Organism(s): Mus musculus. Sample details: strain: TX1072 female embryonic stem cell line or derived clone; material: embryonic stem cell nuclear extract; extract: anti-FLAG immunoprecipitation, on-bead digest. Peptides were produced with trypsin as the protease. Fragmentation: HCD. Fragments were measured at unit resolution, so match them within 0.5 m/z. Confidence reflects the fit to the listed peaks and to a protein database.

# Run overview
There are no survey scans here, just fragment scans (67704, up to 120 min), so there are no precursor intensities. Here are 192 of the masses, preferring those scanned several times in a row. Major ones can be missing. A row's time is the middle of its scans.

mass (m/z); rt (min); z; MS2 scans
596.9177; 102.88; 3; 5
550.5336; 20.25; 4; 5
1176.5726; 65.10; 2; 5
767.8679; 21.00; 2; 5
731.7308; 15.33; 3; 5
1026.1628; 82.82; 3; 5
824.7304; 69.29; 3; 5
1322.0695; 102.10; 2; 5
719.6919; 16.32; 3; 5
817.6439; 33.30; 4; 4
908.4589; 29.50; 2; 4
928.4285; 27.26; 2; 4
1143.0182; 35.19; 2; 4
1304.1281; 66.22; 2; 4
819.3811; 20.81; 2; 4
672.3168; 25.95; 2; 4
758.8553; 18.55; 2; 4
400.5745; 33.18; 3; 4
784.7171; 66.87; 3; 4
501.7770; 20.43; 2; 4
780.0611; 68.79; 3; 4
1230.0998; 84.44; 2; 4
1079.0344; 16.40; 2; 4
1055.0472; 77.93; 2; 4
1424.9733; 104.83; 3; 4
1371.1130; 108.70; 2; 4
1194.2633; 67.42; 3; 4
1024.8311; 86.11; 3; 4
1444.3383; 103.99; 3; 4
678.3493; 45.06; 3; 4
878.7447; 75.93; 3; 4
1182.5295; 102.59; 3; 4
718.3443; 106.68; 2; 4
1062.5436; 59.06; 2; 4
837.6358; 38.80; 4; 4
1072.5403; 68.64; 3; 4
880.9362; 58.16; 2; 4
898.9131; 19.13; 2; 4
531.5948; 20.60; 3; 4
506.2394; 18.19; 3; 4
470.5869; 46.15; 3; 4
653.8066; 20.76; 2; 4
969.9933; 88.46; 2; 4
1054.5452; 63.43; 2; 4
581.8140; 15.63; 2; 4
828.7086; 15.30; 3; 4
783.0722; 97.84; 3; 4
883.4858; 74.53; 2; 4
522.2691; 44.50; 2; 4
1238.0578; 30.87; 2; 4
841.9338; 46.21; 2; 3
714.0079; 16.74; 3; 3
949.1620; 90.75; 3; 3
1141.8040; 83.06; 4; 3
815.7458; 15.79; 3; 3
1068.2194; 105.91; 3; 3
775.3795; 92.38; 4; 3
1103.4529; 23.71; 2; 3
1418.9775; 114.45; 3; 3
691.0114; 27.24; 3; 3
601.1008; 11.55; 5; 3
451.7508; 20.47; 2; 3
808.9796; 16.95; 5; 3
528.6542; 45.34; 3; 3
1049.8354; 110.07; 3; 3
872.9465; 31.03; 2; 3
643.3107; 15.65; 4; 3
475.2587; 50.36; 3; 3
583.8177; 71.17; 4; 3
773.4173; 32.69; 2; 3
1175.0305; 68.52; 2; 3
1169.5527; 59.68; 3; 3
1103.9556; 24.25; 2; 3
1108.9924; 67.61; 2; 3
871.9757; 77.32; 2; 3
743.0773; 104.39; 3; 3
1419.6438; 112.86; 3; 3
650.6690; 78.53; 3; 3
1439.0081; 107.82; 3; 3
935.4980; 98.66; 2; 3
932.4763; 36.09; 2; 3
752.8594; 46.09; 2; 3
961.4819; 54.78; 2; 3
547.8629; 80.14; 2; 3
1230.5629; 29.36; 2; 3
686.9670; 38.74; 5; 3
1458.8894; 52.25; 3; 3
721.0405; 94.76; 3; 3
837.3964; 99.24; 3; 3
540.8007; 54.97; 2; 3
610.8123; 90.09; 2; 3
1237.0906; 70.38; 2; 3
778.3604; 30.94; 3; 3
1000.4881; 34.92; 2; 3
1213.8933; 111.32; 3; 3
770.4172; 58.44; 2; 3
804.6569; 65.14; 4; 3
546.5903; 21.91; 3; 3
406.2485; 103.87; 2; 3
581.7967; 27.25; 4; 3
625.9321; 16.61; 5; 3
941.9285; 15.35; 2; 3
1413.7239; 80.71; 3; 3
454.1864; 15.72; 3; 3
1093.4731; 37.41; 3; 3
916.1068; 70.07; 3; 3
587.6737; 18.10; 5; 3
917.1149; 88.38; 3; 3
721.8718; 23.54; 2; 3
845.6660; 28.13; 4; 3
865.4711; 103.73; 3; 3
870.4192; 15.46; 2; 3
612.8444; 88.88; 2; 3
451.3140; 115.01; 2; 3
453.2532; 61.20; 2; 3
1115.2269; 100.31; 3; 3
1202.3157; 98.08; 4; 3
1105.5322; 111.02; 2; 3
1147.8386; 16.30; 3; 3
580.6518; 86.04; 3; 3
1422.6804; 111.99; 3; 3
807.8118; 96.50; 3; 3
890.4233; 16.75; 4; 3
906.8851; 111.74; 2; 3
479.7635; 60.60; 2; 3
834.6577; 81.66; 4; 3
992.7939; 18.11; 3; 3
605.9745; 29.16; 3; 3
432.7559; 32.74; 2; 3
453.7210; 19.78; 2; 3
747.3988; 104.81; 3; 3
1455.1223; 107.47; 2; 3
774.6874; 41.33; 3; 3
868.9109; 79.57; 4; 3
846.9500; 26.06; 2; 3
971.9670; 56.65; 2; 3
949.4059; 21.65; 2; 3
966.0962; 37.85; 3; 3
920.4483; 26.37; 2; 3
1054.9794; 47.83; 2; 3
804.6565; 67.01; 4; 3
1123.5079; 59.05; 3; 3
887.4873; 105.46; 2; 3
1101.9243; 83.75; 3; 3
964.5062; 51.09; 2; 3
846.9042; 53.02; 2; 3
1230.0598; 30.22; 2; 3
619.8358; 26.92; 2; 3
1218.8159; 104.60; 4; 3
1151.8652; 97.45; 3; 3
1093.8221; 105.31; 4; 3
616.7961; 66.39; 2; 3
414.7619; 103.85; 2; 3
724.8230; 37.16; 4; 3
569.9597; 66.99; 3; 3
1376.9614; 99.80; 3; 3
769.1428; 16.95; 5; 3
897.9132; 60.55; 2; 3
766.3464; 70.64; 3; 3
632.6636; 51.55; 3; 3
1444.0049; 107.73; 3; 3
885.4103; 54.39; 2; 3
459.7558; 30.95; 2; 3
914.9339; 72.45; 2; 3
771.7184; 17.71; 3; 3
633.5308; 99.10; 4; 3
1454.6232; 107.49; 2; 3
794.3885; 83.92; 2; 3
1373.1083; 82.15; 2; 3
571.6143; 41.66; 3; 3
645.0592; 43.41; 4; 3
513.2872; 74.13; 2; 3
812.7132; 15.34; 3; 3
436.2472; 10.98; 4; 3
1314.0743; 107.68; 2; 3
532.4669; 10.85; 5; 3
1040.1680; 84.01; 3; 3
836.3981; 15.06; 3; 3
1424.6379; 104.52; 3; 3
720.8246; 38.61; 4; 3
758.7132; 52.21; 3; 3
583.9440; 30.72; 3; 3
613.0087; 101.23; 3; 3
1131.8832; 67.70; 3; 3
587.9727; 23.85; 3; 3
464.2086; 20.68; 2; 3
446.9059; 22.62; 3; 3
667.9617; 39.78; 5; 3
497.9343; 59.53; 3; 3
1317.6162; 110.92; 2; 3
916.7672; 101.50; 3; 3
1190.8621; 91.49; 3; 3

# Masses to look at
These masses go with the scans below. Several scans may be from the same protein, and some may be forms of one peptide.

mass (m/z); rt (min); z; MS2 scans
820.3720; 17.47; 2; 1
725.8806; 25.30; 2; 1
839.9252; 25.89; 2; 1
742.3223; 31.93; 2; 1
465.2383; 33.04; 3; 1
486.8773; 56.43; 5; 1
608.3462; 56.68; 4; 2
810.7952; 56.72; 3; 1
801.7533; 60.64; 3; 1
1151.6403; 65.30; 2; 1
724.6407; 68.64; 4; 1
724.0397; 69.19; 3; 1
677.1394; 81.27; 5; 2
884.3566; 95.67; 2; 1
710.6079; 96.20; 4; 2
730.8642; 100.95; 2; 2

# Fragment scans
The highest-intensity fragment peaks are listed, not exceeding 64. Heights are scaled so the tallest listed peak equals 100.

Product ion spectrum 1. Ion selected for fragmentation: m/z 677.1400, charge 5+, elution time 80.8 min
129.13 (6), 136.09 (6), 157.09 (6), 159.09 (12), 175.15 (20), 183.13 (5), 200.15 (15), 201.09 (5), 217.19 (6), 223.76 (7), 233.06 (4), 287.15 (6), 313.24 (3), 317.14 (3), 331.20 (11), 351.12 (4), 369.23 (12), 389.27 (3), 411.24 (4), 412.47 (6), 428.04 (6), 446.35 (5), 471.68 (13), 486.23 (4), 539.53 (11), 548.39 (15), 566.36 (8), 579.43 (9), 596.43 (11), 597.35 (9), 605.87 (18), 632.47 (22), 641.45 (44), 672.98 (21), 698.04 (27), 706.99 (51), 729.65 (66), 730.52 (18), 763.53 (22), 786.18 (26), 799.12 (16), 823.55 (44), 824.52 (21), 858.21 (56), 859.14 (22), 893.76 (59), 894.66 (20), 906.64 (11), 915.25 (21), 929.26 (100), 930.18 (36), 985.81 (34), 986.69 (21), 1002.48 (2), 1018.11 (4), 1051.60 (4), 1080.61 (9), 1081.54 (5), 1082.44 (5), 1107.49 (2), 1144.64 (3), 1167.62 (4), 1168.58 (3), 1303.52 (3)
Identified fragments: y1 (175.15); y2 (331.20); y3 (446.35); y3(2+) (223.76); y9(2+) (548.39); y10(2+) (605.87); y11(2+) (641.45); y12(2+) (706.99); y14(2+) (799.12); y17(2+) (906.64); b11(2+) (672.98); b12(2+) (729.65); b13(2+) (786.18); b15(2+) (858.21); b16(2+) (893.76); b17(2+) (929.26); b18(2+) (985.81); y1-18 (157.09); y2-18 (313.24); b2-17 (287.15); y13(2+) or b21(3+) (763.53)
Possible peptides:
1) FRPSLEERLESIISGAALMADSSCTRDDRR (99%)
Source protein: Catenin alpha-1 (Ctnna1, P26231) (or a close relative)

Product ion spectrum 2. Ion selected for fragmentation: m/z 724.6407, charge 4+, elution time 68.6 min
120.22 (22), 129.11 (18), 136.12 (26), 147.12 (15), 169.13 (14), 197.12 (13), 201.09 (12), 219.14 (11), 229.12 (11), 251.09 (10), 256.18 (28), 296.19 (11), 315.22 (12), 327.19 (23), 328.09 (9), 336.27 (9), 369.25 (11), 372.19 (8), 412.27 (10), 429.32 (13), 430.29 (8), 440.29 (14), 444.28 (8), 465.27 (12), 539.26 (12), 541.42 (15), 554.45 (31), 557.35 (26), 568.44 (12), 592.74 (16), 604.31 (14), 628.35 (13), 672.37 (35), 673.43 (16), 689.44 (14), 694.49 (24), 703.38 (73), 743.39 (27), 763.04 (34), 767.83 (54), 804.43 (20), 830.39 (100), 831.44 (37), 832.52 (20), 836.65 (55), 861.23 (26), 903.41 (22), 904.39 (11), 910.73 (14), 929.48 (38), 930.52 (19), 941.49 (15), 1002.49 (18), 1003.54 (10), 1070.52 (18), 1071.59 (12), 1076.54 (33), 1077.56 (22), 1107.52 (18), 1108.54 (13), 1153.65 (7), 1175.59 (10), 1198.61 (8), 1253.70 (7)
Identified fragments: y1 (147.12); y3 (315.22); y4 (372.19); y5 (429.32); y6 (557.35); y7 (672.37); y8 (743.39); y9 (830.39); y10 (929.48); y10(2+) (465.27); y11 (1076.54); y12 (1175.59); b3 (256.18); b4 (327.19); b5 (440.29); b6 (568.44); b12(2+) (628.35); b15(2+) (763.04); b17(2+) (861.23); b18(2+) (910.73); y1-18 (129.11); y2-17 (201.09); b25-18(2+) (1253.70); y5-17 or a5 (412.27); y6-18 or y11(2+) (539.26); imm. F (120.22); imm. Y (136.12); y7 isotope (673.43); y9 isotope (831.44); y10 isotope (930.52); y11 isotope (1077.56)
Possible peptides:
1) AALALQSYPRPSTPAPVVFVSADQGGPAK (99%)
Source protein: F-box only protein 46 (Fbxo46, Q8BG80)

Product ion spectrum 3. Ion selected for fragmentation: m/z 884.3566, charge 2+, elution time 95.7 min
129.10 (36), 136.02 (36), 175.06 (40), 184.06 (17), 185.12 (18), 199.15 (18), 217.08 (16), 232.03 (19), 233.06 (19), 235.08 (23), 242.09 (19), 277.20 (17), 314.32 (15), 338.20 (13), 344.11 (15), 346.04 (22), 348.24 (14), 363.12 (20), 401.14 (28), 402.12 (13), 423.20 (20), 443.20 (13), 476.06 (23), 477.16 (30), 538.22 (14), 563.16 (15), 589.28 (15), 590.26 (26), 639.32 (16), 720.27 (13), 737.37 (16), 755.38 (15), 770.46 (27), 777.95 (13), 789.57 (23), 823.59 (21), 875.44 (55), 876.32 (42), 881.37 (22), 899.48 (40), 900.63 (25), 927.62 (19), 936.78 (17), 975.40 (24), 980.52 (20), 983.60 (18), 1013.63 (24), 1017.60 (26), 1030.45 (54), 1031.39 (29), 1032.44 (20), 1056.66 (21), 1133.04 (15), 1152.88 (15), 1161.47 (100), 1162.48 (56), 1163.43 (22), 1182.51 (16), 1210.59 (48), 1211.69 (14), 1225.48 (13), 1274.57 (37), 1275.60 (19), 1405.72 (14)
Identified fragments: y1 (175.06); y3 (423.20); y4 (538.22); y5 (639.32); y6 (770.46); y7 (899.48); y8 (1030.45); y9 (1161.47); y10 (1274.57); y11 (1405.72); b3 (363.12); y7-18 (881.37); b2-18 (242.09); b3-17 (346.04); b4-17 (477.16); b5-18 (589.28); b5-17 (590.26); b6-18 (720.27); a2 (232.03); prec-18(2+) (875.44); y7 isotope (900.63); y8 isotope (1031.39); y9 isotope (1162.48); y10 isotope (1275.60)
Possible peptides:
1) QMCMIMMEMTDFTR (99%)
Source protein: Catenin alpha-1 (Ctnna1, P26231) (or a close relative)

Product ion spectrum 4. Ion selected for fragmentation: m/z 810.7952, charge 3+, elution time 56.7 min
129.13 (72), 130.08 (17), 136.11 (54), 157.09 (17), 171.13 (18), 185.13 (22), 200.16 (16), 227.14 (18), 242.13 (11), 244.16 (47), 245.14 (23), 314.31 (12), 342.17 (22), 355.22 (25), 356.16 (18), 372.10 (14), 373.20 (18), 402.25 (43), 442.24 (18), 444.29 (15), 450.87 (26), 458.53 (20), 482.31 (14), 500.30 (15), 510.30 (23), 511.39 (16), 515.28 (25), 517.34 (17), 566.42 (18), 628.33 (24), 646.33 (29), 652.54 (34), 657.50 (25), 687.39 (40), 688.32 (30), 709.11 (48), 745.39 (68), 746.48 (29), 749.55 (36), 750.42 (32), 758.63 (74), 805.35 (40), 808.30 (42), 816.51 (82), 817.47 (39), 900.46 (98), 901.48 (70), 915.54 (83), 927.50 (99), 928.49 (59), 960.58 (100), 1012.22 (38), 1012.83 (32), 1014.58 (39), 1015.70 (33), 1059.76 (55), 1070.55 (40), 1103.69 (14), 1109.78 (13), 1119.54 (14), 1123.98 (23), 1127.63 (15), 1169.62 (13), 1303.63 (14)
Identified fragments: y3 (402.25); y4 (517.34); y5 (646.33); y6 (745.39); y6(2+) (373.20); y7 (816.51); y8 (915.54); y9 (1014.58); y10 (1127.63); y18(2+) (1059.76); y19(2+) (1123.98); b2 (185.13); b4 (442.24); b11 (1303.63); b11(2+) (652.54); b12(2+) (709.11); b13(2+) (758.63); b14(2+) (808.30); y1-18 (129.13); y4-17 (500.30); y5-18 (628.33); b8-17 (900.46); a2 or b3(2+) (157.09); y19(3+) or b13-18(2+) (749.55); y6 isotope (746.48); y7 isotope (817.47); b8-17 isotope (901.48)
Possible peptides:
1) IAKESQFLKEELVVAVEDVRK (99%)
Source protein: Catenin alpha-1 (Ctnna1, P26231)

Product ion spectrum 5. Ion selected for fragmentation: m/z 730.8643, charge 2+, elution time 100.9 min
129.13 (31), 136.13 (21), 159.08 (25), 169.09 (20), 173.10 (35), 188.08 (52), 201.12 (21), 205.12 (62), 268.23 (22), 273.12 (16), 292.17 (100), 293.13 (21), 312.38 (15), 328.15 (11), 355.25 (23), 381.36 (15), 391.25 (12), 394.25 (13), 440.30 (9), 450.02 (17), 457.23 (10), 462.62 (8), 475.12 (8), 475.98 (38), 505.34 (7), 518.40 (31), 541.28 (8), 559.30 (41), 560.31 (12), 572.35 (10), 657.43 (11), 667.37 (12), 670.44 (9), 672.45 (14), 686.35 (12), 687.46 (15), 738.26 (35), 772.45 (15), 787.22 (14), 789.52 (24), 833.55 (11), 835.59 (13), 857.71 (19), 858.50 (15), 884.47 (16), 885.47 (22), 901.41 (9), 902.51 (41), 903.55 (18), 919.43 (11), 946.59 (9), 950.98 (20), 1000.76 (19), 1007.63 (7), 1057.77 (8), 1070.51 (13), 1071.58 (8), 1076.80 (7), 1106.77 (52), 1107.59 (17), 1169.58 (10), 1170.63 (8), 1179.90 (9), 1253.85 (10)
Identified fragments: y1 (205.12); y2 (292.17); y3 (391.25); y5 (559.30); y6 (672.45); y10 (1057.77); b3 (273.12); b5 (475.12); b8 (789.52); b9 (902.51); b11 (1070.51); b12 (1169.58); y5-18 (541.28); b5-18 (457.23); b7-18 (657.43); b8-17 (772.45); b9-18 (884.47); b9-17 (885.47); a2 (188.08); imm. W (159.08); y5 isotope (560.31); b9 isotope (903.55); b11 isotope (1071.58)
Possible peptides:
1) SQGMASLNLPAVSW (99%)
Source protein: Catenin alpha-1 (Ctnna1, P26231)

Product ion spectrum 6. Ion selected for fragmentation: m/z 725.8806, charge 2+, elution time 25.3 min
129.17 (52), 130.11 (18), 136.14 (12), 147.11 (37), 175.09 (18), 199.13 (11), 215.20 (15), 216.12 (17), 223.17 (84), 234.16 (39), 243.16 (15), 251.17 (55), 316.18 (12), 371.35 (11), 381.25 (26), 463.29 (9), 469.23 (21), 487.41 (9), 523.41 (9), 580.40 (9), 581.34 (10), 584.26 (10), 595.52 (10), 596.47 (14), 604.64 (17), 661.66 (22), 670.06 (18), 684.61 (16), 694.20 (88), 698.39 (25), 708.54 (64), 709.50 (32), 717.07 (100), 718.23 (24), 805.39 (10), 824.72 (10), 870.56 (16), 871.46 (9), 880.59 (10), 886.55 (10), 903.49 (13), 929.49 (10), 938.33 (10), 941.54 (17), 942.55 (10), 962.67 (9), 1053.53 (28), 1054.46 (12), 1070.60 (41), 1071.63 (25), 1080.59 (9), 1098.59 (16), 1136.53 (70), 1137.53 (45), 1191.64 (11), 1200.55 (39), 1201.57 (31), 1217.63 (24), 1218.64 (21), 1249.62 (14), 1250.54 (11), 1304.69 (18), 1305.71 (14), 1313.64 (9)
Identified fragments: y1 (147.11); y2 (234.16); y3 (381.25); y5 (581.34); y9 (1080.59); b2 (243.16); b7 (870.56); b8 (941.54); b9 (1070.60); b10 (1217.63); b11 (1304.69); y1-18 (129.17); y2-18 (216.12); y7-18 (805.39); y10-17 (1191.64); b9-17 (1053.53); a2 (215.20); b3 or b6(2+) (371.35); prec-18(2+) (717.07); b7 isotope (871.46); b8 isotope (942.55); b9-17 isotope (1054.46); b9 isotope (1071.63); b10 isotope (1218.64); b11 isotope (1305.71)
Possible peptides:
1) LEQTRLEAEFSK (99%)
Source protein: Girdin (Ccdc88a, Q5SNZ0)

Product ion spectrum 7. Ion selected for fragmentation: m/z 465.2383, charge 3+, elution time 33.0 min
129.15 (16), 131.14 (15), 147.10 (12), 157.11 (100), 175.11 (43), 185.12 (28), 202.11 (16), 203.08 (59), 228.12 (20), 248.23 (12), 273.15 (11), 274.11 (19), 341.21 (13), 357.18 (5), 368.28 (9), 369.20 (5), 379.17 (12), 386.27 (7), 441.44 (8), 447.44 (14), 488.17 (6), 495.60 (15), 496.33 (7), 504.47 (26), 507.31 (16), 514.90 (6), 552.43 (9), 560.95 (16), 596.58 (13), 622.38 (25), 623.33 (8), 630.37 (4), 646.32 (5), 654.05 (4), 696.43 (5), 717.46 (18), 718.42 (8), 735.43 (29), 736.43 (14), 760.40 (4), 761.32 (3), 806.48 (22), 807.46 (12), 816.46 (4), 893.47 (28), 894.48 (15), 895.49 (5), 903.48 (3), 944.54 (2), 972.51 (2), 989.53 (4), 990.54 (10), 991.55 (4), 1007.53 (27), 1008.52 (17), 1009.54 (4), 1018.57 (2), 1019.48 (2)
Identified fragments: y1 (147.10); y2 (248.23); y3 (379.17); y4 (507.31); y5 (622.38); y6 (735.43); y6(2+) (368.28); y7 (806.48); y8 (893.47); y8(2+) (447.44); y9 (1007.53); y9(2+) (504.47); y10(2+) (560.95); y11(2+) (596.58); y12(2+) (654.05); b2 (203.08); b3 (274.11); y1-18 (129.15); y9-18 (989.53); y9-17 (990.54); a2 (175.11); y5 isotope (623.33); y6 isotope (736.43); y7 isotope (807.46); y8 isotope (894.48); y9-17 isotope (991.55); y9 isotope (1008.52)
Possible peptides:
1) SDALNSAIDKMTK (99%)
Source protein: Catenin alpha-1 (Ctnna1, P26231)

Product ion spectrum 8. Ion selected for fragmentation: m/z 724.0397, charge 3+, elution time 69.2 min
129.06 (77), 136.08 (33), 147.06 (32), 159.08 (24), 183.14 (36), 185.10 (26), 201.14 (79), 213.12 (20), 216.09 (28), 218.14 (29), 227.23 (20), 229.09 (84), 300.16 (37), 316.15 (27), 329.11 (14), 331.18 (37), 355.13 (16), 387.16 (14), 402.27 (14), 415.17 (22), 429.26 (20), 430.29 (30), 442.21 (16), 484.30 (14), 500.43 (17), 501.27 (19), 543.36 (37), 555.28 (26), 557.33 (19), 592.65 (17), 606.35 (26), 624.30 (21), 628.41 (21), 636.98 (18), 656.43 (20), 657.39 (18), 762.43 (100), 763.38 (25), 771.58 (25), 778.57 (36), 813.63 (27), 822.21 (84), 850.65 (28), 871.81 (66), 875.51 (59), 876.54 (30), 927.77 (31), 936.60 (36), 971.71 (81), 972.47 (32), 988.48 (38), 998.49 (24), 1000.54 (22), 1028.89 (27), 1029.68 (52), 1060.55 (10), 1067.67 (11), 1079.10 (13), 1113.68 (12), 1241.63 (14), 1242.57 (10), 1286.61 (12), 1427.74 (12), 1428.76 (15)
Identified fragments: y1 (147.06); y2 (218.14); y3 (331.18); y4 (430.29); y5 (543.36); y6 (656.43); y7 (771.58); y12 (1241.63); y13 (1427.74); y14(2+) (778.57); y15(2+) (822.21); y16(2+) (871.81); y17(3+) (624.30); y18(2+) (971.71); y19(2+) (1028.89); b2 (229.09); b3 (300.16); b4 (429.26); y1-18 (129.06); a2 (201.14); a9 (998.49); imm. W (159.08); y12 isotope (1242.57)
Possible peptides:
1) LDAEVSKWD[Dehydrated]DSGNDIIVLAK (35%)
2) LDAEVSKWDD[Dehydrated]SGNDIIVLAK (35%)
3) LDAEVS[Dehydrated]KWDDSGNDIIVLAK (10%)
The peaks do not settle the modification site.
Source protein: Catenin alpha-1 (Ctnna1, P26231)

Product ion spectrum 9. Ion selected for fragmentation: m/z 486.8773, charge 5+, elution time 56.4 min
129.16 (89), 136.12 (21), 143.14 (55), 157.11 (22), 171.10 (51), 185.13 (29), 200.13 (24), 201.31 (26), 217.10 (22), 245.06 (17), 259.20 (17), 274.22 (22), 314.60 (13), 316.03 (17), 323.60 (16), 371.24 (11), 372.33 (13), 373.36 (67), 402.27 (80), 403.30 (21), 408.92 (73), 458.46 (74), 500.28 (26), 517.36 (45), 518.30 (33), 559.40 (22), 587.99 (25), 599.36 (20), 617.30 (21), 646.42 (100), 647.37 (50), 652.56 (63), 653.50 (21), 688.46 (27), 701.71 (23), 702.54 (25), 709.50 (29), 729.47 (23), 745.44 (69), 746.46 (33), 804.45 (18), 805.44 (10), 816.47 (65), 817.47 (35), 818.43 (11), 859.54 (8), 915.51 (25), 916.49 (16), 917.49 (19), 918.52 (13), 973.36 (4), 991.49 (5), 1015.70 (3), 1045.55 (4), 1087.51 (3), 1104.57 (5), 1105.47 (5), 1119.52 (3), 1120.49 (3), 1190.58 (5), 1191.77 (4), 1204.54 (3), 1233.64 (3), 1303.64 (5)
Same neutral mass as scan 4, at another charge and at about the same time. The peaks in common include that scan's b11(2+), y3, y4, y5, y6, y6(2+), y7 and y8.
Identified fragments: y3 (402.27); y4 (517.36); y4(2+) (259.20); y5 (646.42); y5(2+) (323.60); y6 (745.44); y6(2+) (373.36); y7 (816.47); y7(2+) (408.92); y8 (915.51); y8(2+) (458.46); b2 (185.13); b7 (804.45); b8 (917.49); b9 (1045.55); b10(2+) (587.99); b11 (1303.64); b11(2+) (652.56); y1-18 (129.16); y4-17 (500.28); a2 or b3(2+) (157.11); y3 isotope (403.30); y5 isotope (647.37); y6 isotope (746.46); b7 isotope (805.44); y7 isotope (817.47); y8 isotope (916.49); b8 isotope (918.52)
Possible peptides:
1) IAKESQFLKEELVVAVEDVRK (99%)
Source protein: Catenin alpha-1 (Ctnna1, P26231)

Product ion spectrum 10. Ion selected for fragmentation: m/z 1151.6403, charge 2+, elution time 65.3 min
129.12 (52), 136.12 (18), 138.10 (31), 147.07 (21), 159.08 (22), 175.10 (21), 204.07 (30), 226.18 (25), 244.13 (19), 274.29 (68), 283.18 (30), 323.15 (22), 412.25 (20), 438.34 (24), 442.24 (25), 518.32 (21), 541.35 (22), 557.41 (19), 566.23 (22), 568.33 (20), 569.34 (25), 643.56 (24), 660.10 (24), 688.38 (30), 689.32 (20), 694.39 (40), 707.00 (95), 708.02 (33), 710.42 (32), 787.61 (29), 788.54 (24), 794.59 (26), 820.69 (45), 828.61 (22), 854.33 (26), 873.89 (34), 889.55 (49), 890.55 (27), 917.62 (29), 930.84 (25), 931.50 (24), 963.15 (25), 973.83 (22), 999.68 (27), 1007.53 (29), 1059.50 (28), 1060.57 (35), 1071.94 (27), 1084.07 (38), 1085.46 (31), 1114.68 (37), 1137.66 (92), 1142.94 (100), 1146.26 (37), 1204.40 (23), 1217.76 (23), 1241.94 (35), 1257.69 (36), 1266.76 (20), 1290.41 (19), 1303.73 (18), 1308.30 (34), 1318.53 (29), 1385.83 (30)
Compared with scan 9, this peptide measures about 128.08 Da lighter. Recurring here: that scan's b8 and b11. Shifted by that mass: that scan's y3 to 274.29 (y2 here), y5 to 518.32 (y4 here), y7 to 688.38 (y6 here), y8 to 787.61 (y7 here).
Identified fragments: y1 (175.10); y2 (274.29); y4 (518.32); y6 (688.38); y7 (787.61); y9 (999.68); y11 (1257.69); y12 (1385.83); b4 (442.24); b8 (917.62); b11 (1303.73); a8 (889.55); prec-18(2+) (1142.94)
Possible peptides:
1) IAKESQFLKEELVVAVEDVR (99%)
Source protein: Catenin alpha-1 (Ctnna1, P26231)

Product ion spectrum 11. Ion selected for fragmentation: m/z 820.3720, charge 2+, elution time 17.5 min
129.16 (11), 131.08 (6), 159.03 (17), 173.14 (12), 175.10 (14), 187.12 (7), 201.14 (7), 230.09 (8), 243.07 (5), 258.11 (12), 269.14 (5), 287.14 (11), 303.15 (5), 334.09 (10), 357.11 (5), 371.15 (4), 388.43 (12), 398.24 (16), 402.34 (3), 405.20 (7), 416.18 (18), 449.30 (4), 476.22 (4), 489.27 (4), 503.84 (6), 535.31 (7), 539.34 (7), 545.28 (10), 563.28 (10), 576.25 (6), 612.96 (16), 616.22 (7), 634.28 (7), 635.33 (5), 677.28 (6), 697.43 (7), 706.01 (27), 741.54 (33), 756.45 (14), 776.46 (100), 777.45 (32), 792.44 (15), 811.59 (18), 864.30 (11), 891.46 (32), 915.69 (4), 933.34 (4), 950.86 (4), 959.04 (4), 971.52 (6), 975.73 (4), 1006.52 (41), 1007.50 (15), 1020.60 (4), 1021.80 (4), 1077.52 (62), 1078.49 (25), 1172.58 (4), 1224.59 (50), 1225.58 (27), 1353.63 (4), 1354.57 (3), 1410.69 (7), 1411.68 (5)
Identified fragments: y1 (175.10); y2 (303.15); y3 (402.34); y4 (489.27); y5 (576.25); y7 (776.46); y8 (891.46); y9 (1006.52); y9(2+) (503.84); y10 (1077.52); y10(2+) (539.34); y11 (1224.59); y11(2+) (612.96); y12 (1353.63); y12(2+) (677.28); y13 (1410.69); y13(2+) (706.01); y14(2+) (741.54); b2 (159.03); b3 (230.09); b4 (287.14); b5 (416.18); b6 (563.28); b7 (634.28); b9 (864.30); b4-18 (269.14); b5-18 (398.24); b6-18 (545.28); b7-18 (616.22); a2 (131.08); a6 (535.31); a10 (933.34); prec-18(2+) (811.59); y7 isotope (777.45); y9 isotope (1007.50); y10 isotope (1078.49); y11 isotope (1225.58); y12 isotope (1354.57); y13 isotope (1411.68)
Possible peptides:
1) SAAGEFADDPCSSVKR (99%)
Source protein: Catenin alpha-1 (Ctnna1, P26231)

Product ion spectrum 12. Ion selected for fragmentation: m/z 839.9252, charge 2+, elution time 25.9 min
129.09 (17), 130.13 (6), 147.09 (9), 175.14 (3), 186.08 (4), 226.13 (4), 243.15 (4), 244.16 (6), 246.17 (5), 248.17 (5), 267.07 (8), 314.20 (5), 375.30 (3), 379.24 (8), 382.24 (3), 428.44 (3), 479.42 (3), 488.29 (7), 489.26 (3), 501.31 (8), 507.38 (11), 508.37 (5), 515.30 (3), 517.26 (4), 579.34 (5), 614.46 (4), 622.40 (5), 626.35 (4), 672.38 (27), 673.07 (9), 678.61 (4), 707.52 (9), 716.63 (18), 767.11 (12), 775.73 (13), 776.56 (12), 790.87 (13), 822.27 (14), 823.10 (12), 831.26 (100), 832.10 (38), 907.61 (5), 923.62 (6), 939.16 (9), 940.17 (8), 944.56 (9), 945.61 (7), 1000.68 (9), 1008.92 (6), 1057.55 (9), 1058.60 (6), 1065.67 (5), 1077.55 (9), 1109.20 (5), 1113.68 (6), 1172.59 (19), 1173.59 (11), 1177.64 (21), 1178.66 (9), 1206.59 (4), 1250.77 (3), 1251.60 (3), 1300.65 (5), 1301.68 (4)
Compared with scan 7, the neutral mass is about 285.14 Da heavier. Recurring here: that scan's y1, y2, y3, y4 and y5. Shifted by that mass: that scan's b2 to 488.29 (b4 here).
Identified fragments: y1 (147.09); y2 (248.17); y3 (379.24); y4 (507.38); y5 (622.40); y14(2+) (775.73); b4 (488.29); b6 (672.38); b9 (944.56); b10 (1057.55); b11 (1172.59); b12 (1300.65); b13(2+) (716.63); y1-18 (129.09); b13-18(2+) (707.52); prec-18(2+) (831.26); y4 isotope (508.37); b9 isotope (945.61); b10 isotope (1058.60); b11 isotope (1173.59); b12 isotope (1301.68)
Possible peptides:
1) ERSDALNSAIDKMTK (99%)
Source protein: Catenin alpha-1 (Ctnna1, P26231)

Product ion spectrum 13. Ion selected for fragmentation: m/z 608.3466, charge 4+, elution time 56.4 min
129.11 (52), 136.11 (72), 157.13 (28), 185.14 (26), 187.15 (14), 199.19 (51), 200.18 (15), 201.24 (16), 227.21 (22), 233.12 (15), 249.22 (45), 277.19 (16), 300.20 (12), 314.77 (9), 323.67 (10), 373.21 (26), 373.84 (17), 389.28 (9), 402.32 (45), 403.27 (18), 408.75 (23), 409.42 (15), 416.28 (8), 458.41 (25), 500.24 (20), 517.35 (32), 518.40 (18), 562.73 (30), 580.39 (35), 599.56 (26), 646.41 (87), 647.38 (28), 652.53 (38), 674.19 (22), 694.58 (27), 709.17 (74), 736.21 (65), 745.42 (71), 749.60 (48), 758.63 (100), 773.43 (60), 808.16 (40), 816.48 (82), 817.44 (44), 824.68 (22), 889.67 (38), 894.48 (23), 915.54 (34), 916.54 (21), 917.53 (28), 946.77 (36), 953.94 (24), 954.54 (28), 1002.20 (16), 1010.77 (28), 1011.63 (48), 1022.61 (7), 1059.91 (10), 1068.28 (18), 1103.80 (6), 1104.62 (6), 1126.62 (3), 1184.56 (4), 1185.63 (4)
Same neutral mass as scan 4, in a different charge state and at about the same time. Recurring here: scan 4's y3, y4, y5, y6, y6(2+), y7, y8 and y18(2+).
Identified fragments: y3 (402.32); y4 (517.35); y5 (646.41); y5(2+) (323.67); y6 (745.42); y6(2+) (373.21); y7 (816.48); y7(2+) (408.75); y8 (915.54); y8(2+) (458.41); y18(2+) (1059.91); y20(3+) (773.43); b2 (185.14); b8 (917.53); b11(2+) (652.53); b12(2+) (709.17); b13(2+) (758.63); b14(2+) (808.16); b15(3+) (562.73); y1-18 (129.11); a2 or b3(2+) (157.13); y19(3+) or b13-18(2+) (749.60); y5 isotope (647.38); y7 isotope (817.44); y8 isotope (916.54)
Possible peptides:
1) IAKESQFLKEELVVAVEDVRK (99%)
Source protein: Catenin alpha-1 (Ctnna1, P26231)

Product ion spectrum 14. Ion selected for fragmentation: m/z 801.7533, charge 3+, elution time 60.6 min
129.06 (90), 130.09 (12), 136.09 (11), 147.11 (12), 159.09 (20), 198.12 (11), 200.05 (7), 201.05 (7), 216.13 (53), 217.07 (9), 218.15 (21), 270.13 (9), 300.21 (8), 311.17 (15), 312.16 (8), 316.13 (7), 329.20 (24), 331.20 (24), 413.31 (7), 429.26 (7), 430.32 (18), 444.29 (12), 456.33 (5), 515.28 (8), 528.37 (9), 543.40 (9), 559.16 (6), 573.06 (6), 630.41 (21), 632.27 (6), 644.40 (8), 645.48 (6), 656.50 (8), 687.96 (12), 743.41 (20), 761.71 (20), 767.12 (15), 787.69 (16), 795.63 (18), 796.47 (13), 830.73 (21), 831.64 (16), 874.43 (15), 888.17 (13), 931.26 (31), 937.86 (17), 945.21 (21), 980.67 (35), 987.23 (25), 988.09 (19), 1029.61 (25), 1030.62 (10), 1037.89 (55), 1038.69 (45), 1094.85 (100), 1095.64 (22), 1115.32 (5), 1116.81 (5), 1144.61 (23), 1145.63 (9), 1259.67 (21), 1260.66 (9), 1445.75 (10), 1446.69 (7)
Identified fragments: y1 (147.11); y2 (218.15); y3 (331.20); y4 (430.32); y5 (543.40); y6 (656.50); y10 (1029.61); y13 (1445.75); y14(2+) (787.69); y17(2+) (945.21); y18(2+) (980.67); y19(2+) (1037.89); y20(2+) (1094.85); b2 (216.13); b3 (329.20); b4 (444.29); b5 (515.28); b6 (644.40); b7 (743.41); b12(2+) (687.96); b16(2+) (874.43); b17(2+) (931.26); y1-18 (129.06); y2-18 (200.05); y4-17 (413.31); b2-18 (198.12); b3-18 (311.17); y12(2+) or b11(2+) (630.41); b10 or y11 (1144.61); y12 or b11 (1259.67); imm. W (159.09); y10 isotope (1030.62); y13 isotope (1446.69)
Possible peptides:
1) SKLDAEVSKWDDSGNDIIVLAK (99%)
Source protein: Catenin alpha-1 (Ctnna1, P26231)

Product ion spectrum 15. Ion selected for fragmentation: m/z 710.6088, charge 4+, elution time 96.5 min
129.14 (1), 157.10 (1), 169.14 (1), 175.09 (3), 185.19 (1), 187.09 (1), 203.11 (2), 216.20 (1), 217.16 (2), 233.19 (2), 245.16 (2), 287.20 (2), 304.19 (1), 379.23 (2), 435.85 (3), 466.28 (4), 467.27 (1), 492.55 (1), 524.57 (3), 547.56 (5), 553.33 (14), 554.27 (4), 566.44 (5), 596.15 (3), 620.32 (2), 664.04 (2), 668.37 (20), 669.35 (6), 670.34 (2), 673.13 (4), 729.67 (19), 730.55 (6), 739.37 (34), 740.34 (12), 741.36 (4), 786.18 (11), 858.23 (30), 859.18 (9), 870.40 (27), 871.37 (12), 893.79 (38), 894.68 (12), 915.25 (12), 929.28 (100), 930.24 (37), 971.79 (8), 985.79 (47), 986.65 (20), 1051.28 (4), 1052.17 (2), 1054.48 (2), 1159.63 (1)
Relative to scan 1, this peptide measures about 542.26 Da lighter. Recurring here: that scan's b11(2+), b12(2+), b13(2+), b15(2+), b16(2+), b17(2+), b18(2+) and y1. Moved by the same mass, divided by the ion's charge: that scan's y12(2+) to 435.85 (y8(2+) here).
Identified fragments: y1 (175.09); y3 (379.23); y4 (466.28); y5 (553.33); y6 (668.37); y7 (739.37); y8 (870.40); y8(2+) (435.85); y10 (1054.48); b2 (304.19); b11(2+) (673.13); b12(2+) (729.67); b13(2+) (786.18); b15(2+) (858.23); b16(2+) (893.79); b16(3+) (596.15); b17(2+) (929.28); b18(2+) (985.79); b19(2+) (1051.28); b2-17 (287.20); y4 isotope (467.27); y5 isotope (554.27); y6 isotope (669.35); y7 isotope (740.34); y8 isotope (871.37)
Possible peptides:
1) FRPSLEERLESIISGAALMADSSCTR (99%)
Source protein: Catenin alpha-1 (Ctnna1, P26231) (or a close relative)

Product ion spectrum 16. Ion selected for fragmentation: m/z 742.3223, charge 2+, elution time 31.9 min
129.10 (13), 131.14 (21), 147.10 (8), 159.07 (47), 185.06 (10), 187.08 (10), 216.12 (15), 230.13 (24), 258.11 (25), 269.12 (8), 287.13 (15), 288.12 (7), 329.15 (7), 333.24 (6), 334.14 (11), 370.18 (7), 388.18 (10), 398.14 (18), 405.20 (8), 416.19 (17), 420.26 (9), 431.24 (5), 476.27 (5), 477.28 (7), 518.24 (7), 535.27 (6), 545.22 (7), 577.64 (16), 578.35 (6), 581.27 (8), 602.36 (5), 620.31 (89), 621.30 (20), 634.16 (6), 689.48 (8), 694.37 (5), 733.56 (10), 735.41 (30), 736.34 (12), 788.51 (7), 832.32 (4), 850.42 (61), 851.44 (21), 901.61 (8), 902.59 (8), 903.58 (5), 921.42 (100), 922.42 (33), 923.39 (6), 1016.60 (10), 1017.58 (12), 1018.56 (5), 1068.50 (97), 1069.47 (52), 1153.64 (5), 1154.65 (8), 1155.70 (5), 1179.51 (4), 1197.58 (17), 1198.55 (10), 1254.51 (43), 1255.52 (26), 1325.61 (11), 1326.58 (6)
Relative to scan 11, this peptide measures about 156.10 Da lighter. The peaks in common include scan 11's b2, b3, b4, b5 and b7. Shifted by that mass: scan 11's y2 to 147.10 (y1 here), y4 to 333.24 (y3 here), y5 to 420.26 (y4 here), y7 to 620.31 (y6 here), y8 to 735.41 (y7 here).
Identified fragments: y1 (147.10); y3 (333.24); y4 (420.26); y6 (620.31); y7 (735.41); y8 (850.42); y9 (921.42); y10 (1068.50); y11 (1197.58); y12 (1254.51); y13 (1325.61); b2 (159.07); b3 (230.13); b4 (287.13); b5 (416.19); b7 (634.16); y1-18 (129.10); y6-18 (602.36); y8-18 (832.32); y11-18 (1179.51); b4-18 (269.12); b5-18 (398.14); b6-18 (545.22); a2 (131.14); a5 (388.18); a6 (535.27); prec-18(2+) (733.56); y6 isotope (621.30); y7 isotope (736.34); y8 isotope (851.44); y9 isotope (922.42); y10 isotope (1069.47); y11 isotope (1198.55); y12 isotope (1255.52); y13 isotope (1326.58)
Possible peptides:
1) SAAGEFADDPCSSVK (99%)
Source protein: Catenin alpha-1 (Ctnna1, P26231)

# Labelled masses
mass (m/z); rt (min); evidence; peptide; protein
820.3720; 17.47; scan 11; SAAGEFADDPCSSVKR; Ctnna1
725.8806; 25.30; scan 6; LEQTRLEAEFSK; Ccdc88a
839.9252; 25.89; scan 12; ERSDALNSAIDKMTK; Ctnna1
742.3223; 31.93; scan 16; SAAGEFADDPCSSVK; Ctnna1
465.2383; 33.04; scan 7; SDALNSAIDKMTK; Ctnna1
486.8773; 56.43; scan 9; IAKESQFLKEELVVAVEDVRK; Ctnna1
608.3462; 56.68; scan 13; IAKESQFLKEELVVAVEDVRK; Ctnna1
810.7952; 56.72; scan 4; IAKESQFLKEELVVAVEDVRK; Ctnna1
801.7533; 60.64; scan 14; SKLDAEVSKWDDSGNDIIVLAK; Ctnna1
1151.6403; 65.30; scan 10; IAKESQFLKEELVVAVEDVR; Ctnna1
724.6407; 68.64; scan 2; AALALQSYPRPSTPAPVVFVSADQGGPAK; Fbxo46
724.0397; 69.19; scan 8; LDAEVSKWD[Dehydrated]DSGNDIIVLAK (site uncertain); Ctnna1
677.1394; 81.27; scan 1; FRPSLEERLESIISGAALMADSSCTRDDRR; Ctnna1 (or a close relative)
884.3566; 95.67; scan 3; QMCMIMMEMTDFTR; Ctnna1 (or a close relative)
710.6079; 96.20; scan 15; FRPSLEERLESIISGAALMADSSCTR; Ctnna1 (or a close relative)
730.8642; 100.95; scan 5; SQGMASLNLPAVSW; Ctnna1

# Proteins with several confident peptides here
- Scans 1, 3, 4, 5, 7, 8, 9, 10, 11, 12, 13, 14, 15 and 16: 12 peptides of Catenin alpha-1 (Ctnna1, P26231). These scans cover residues 79-99, 106-121, 301-330, 359-373, 696-731 and 846-859 of its 906 residues. 3 of the peptides could also come from a close relative.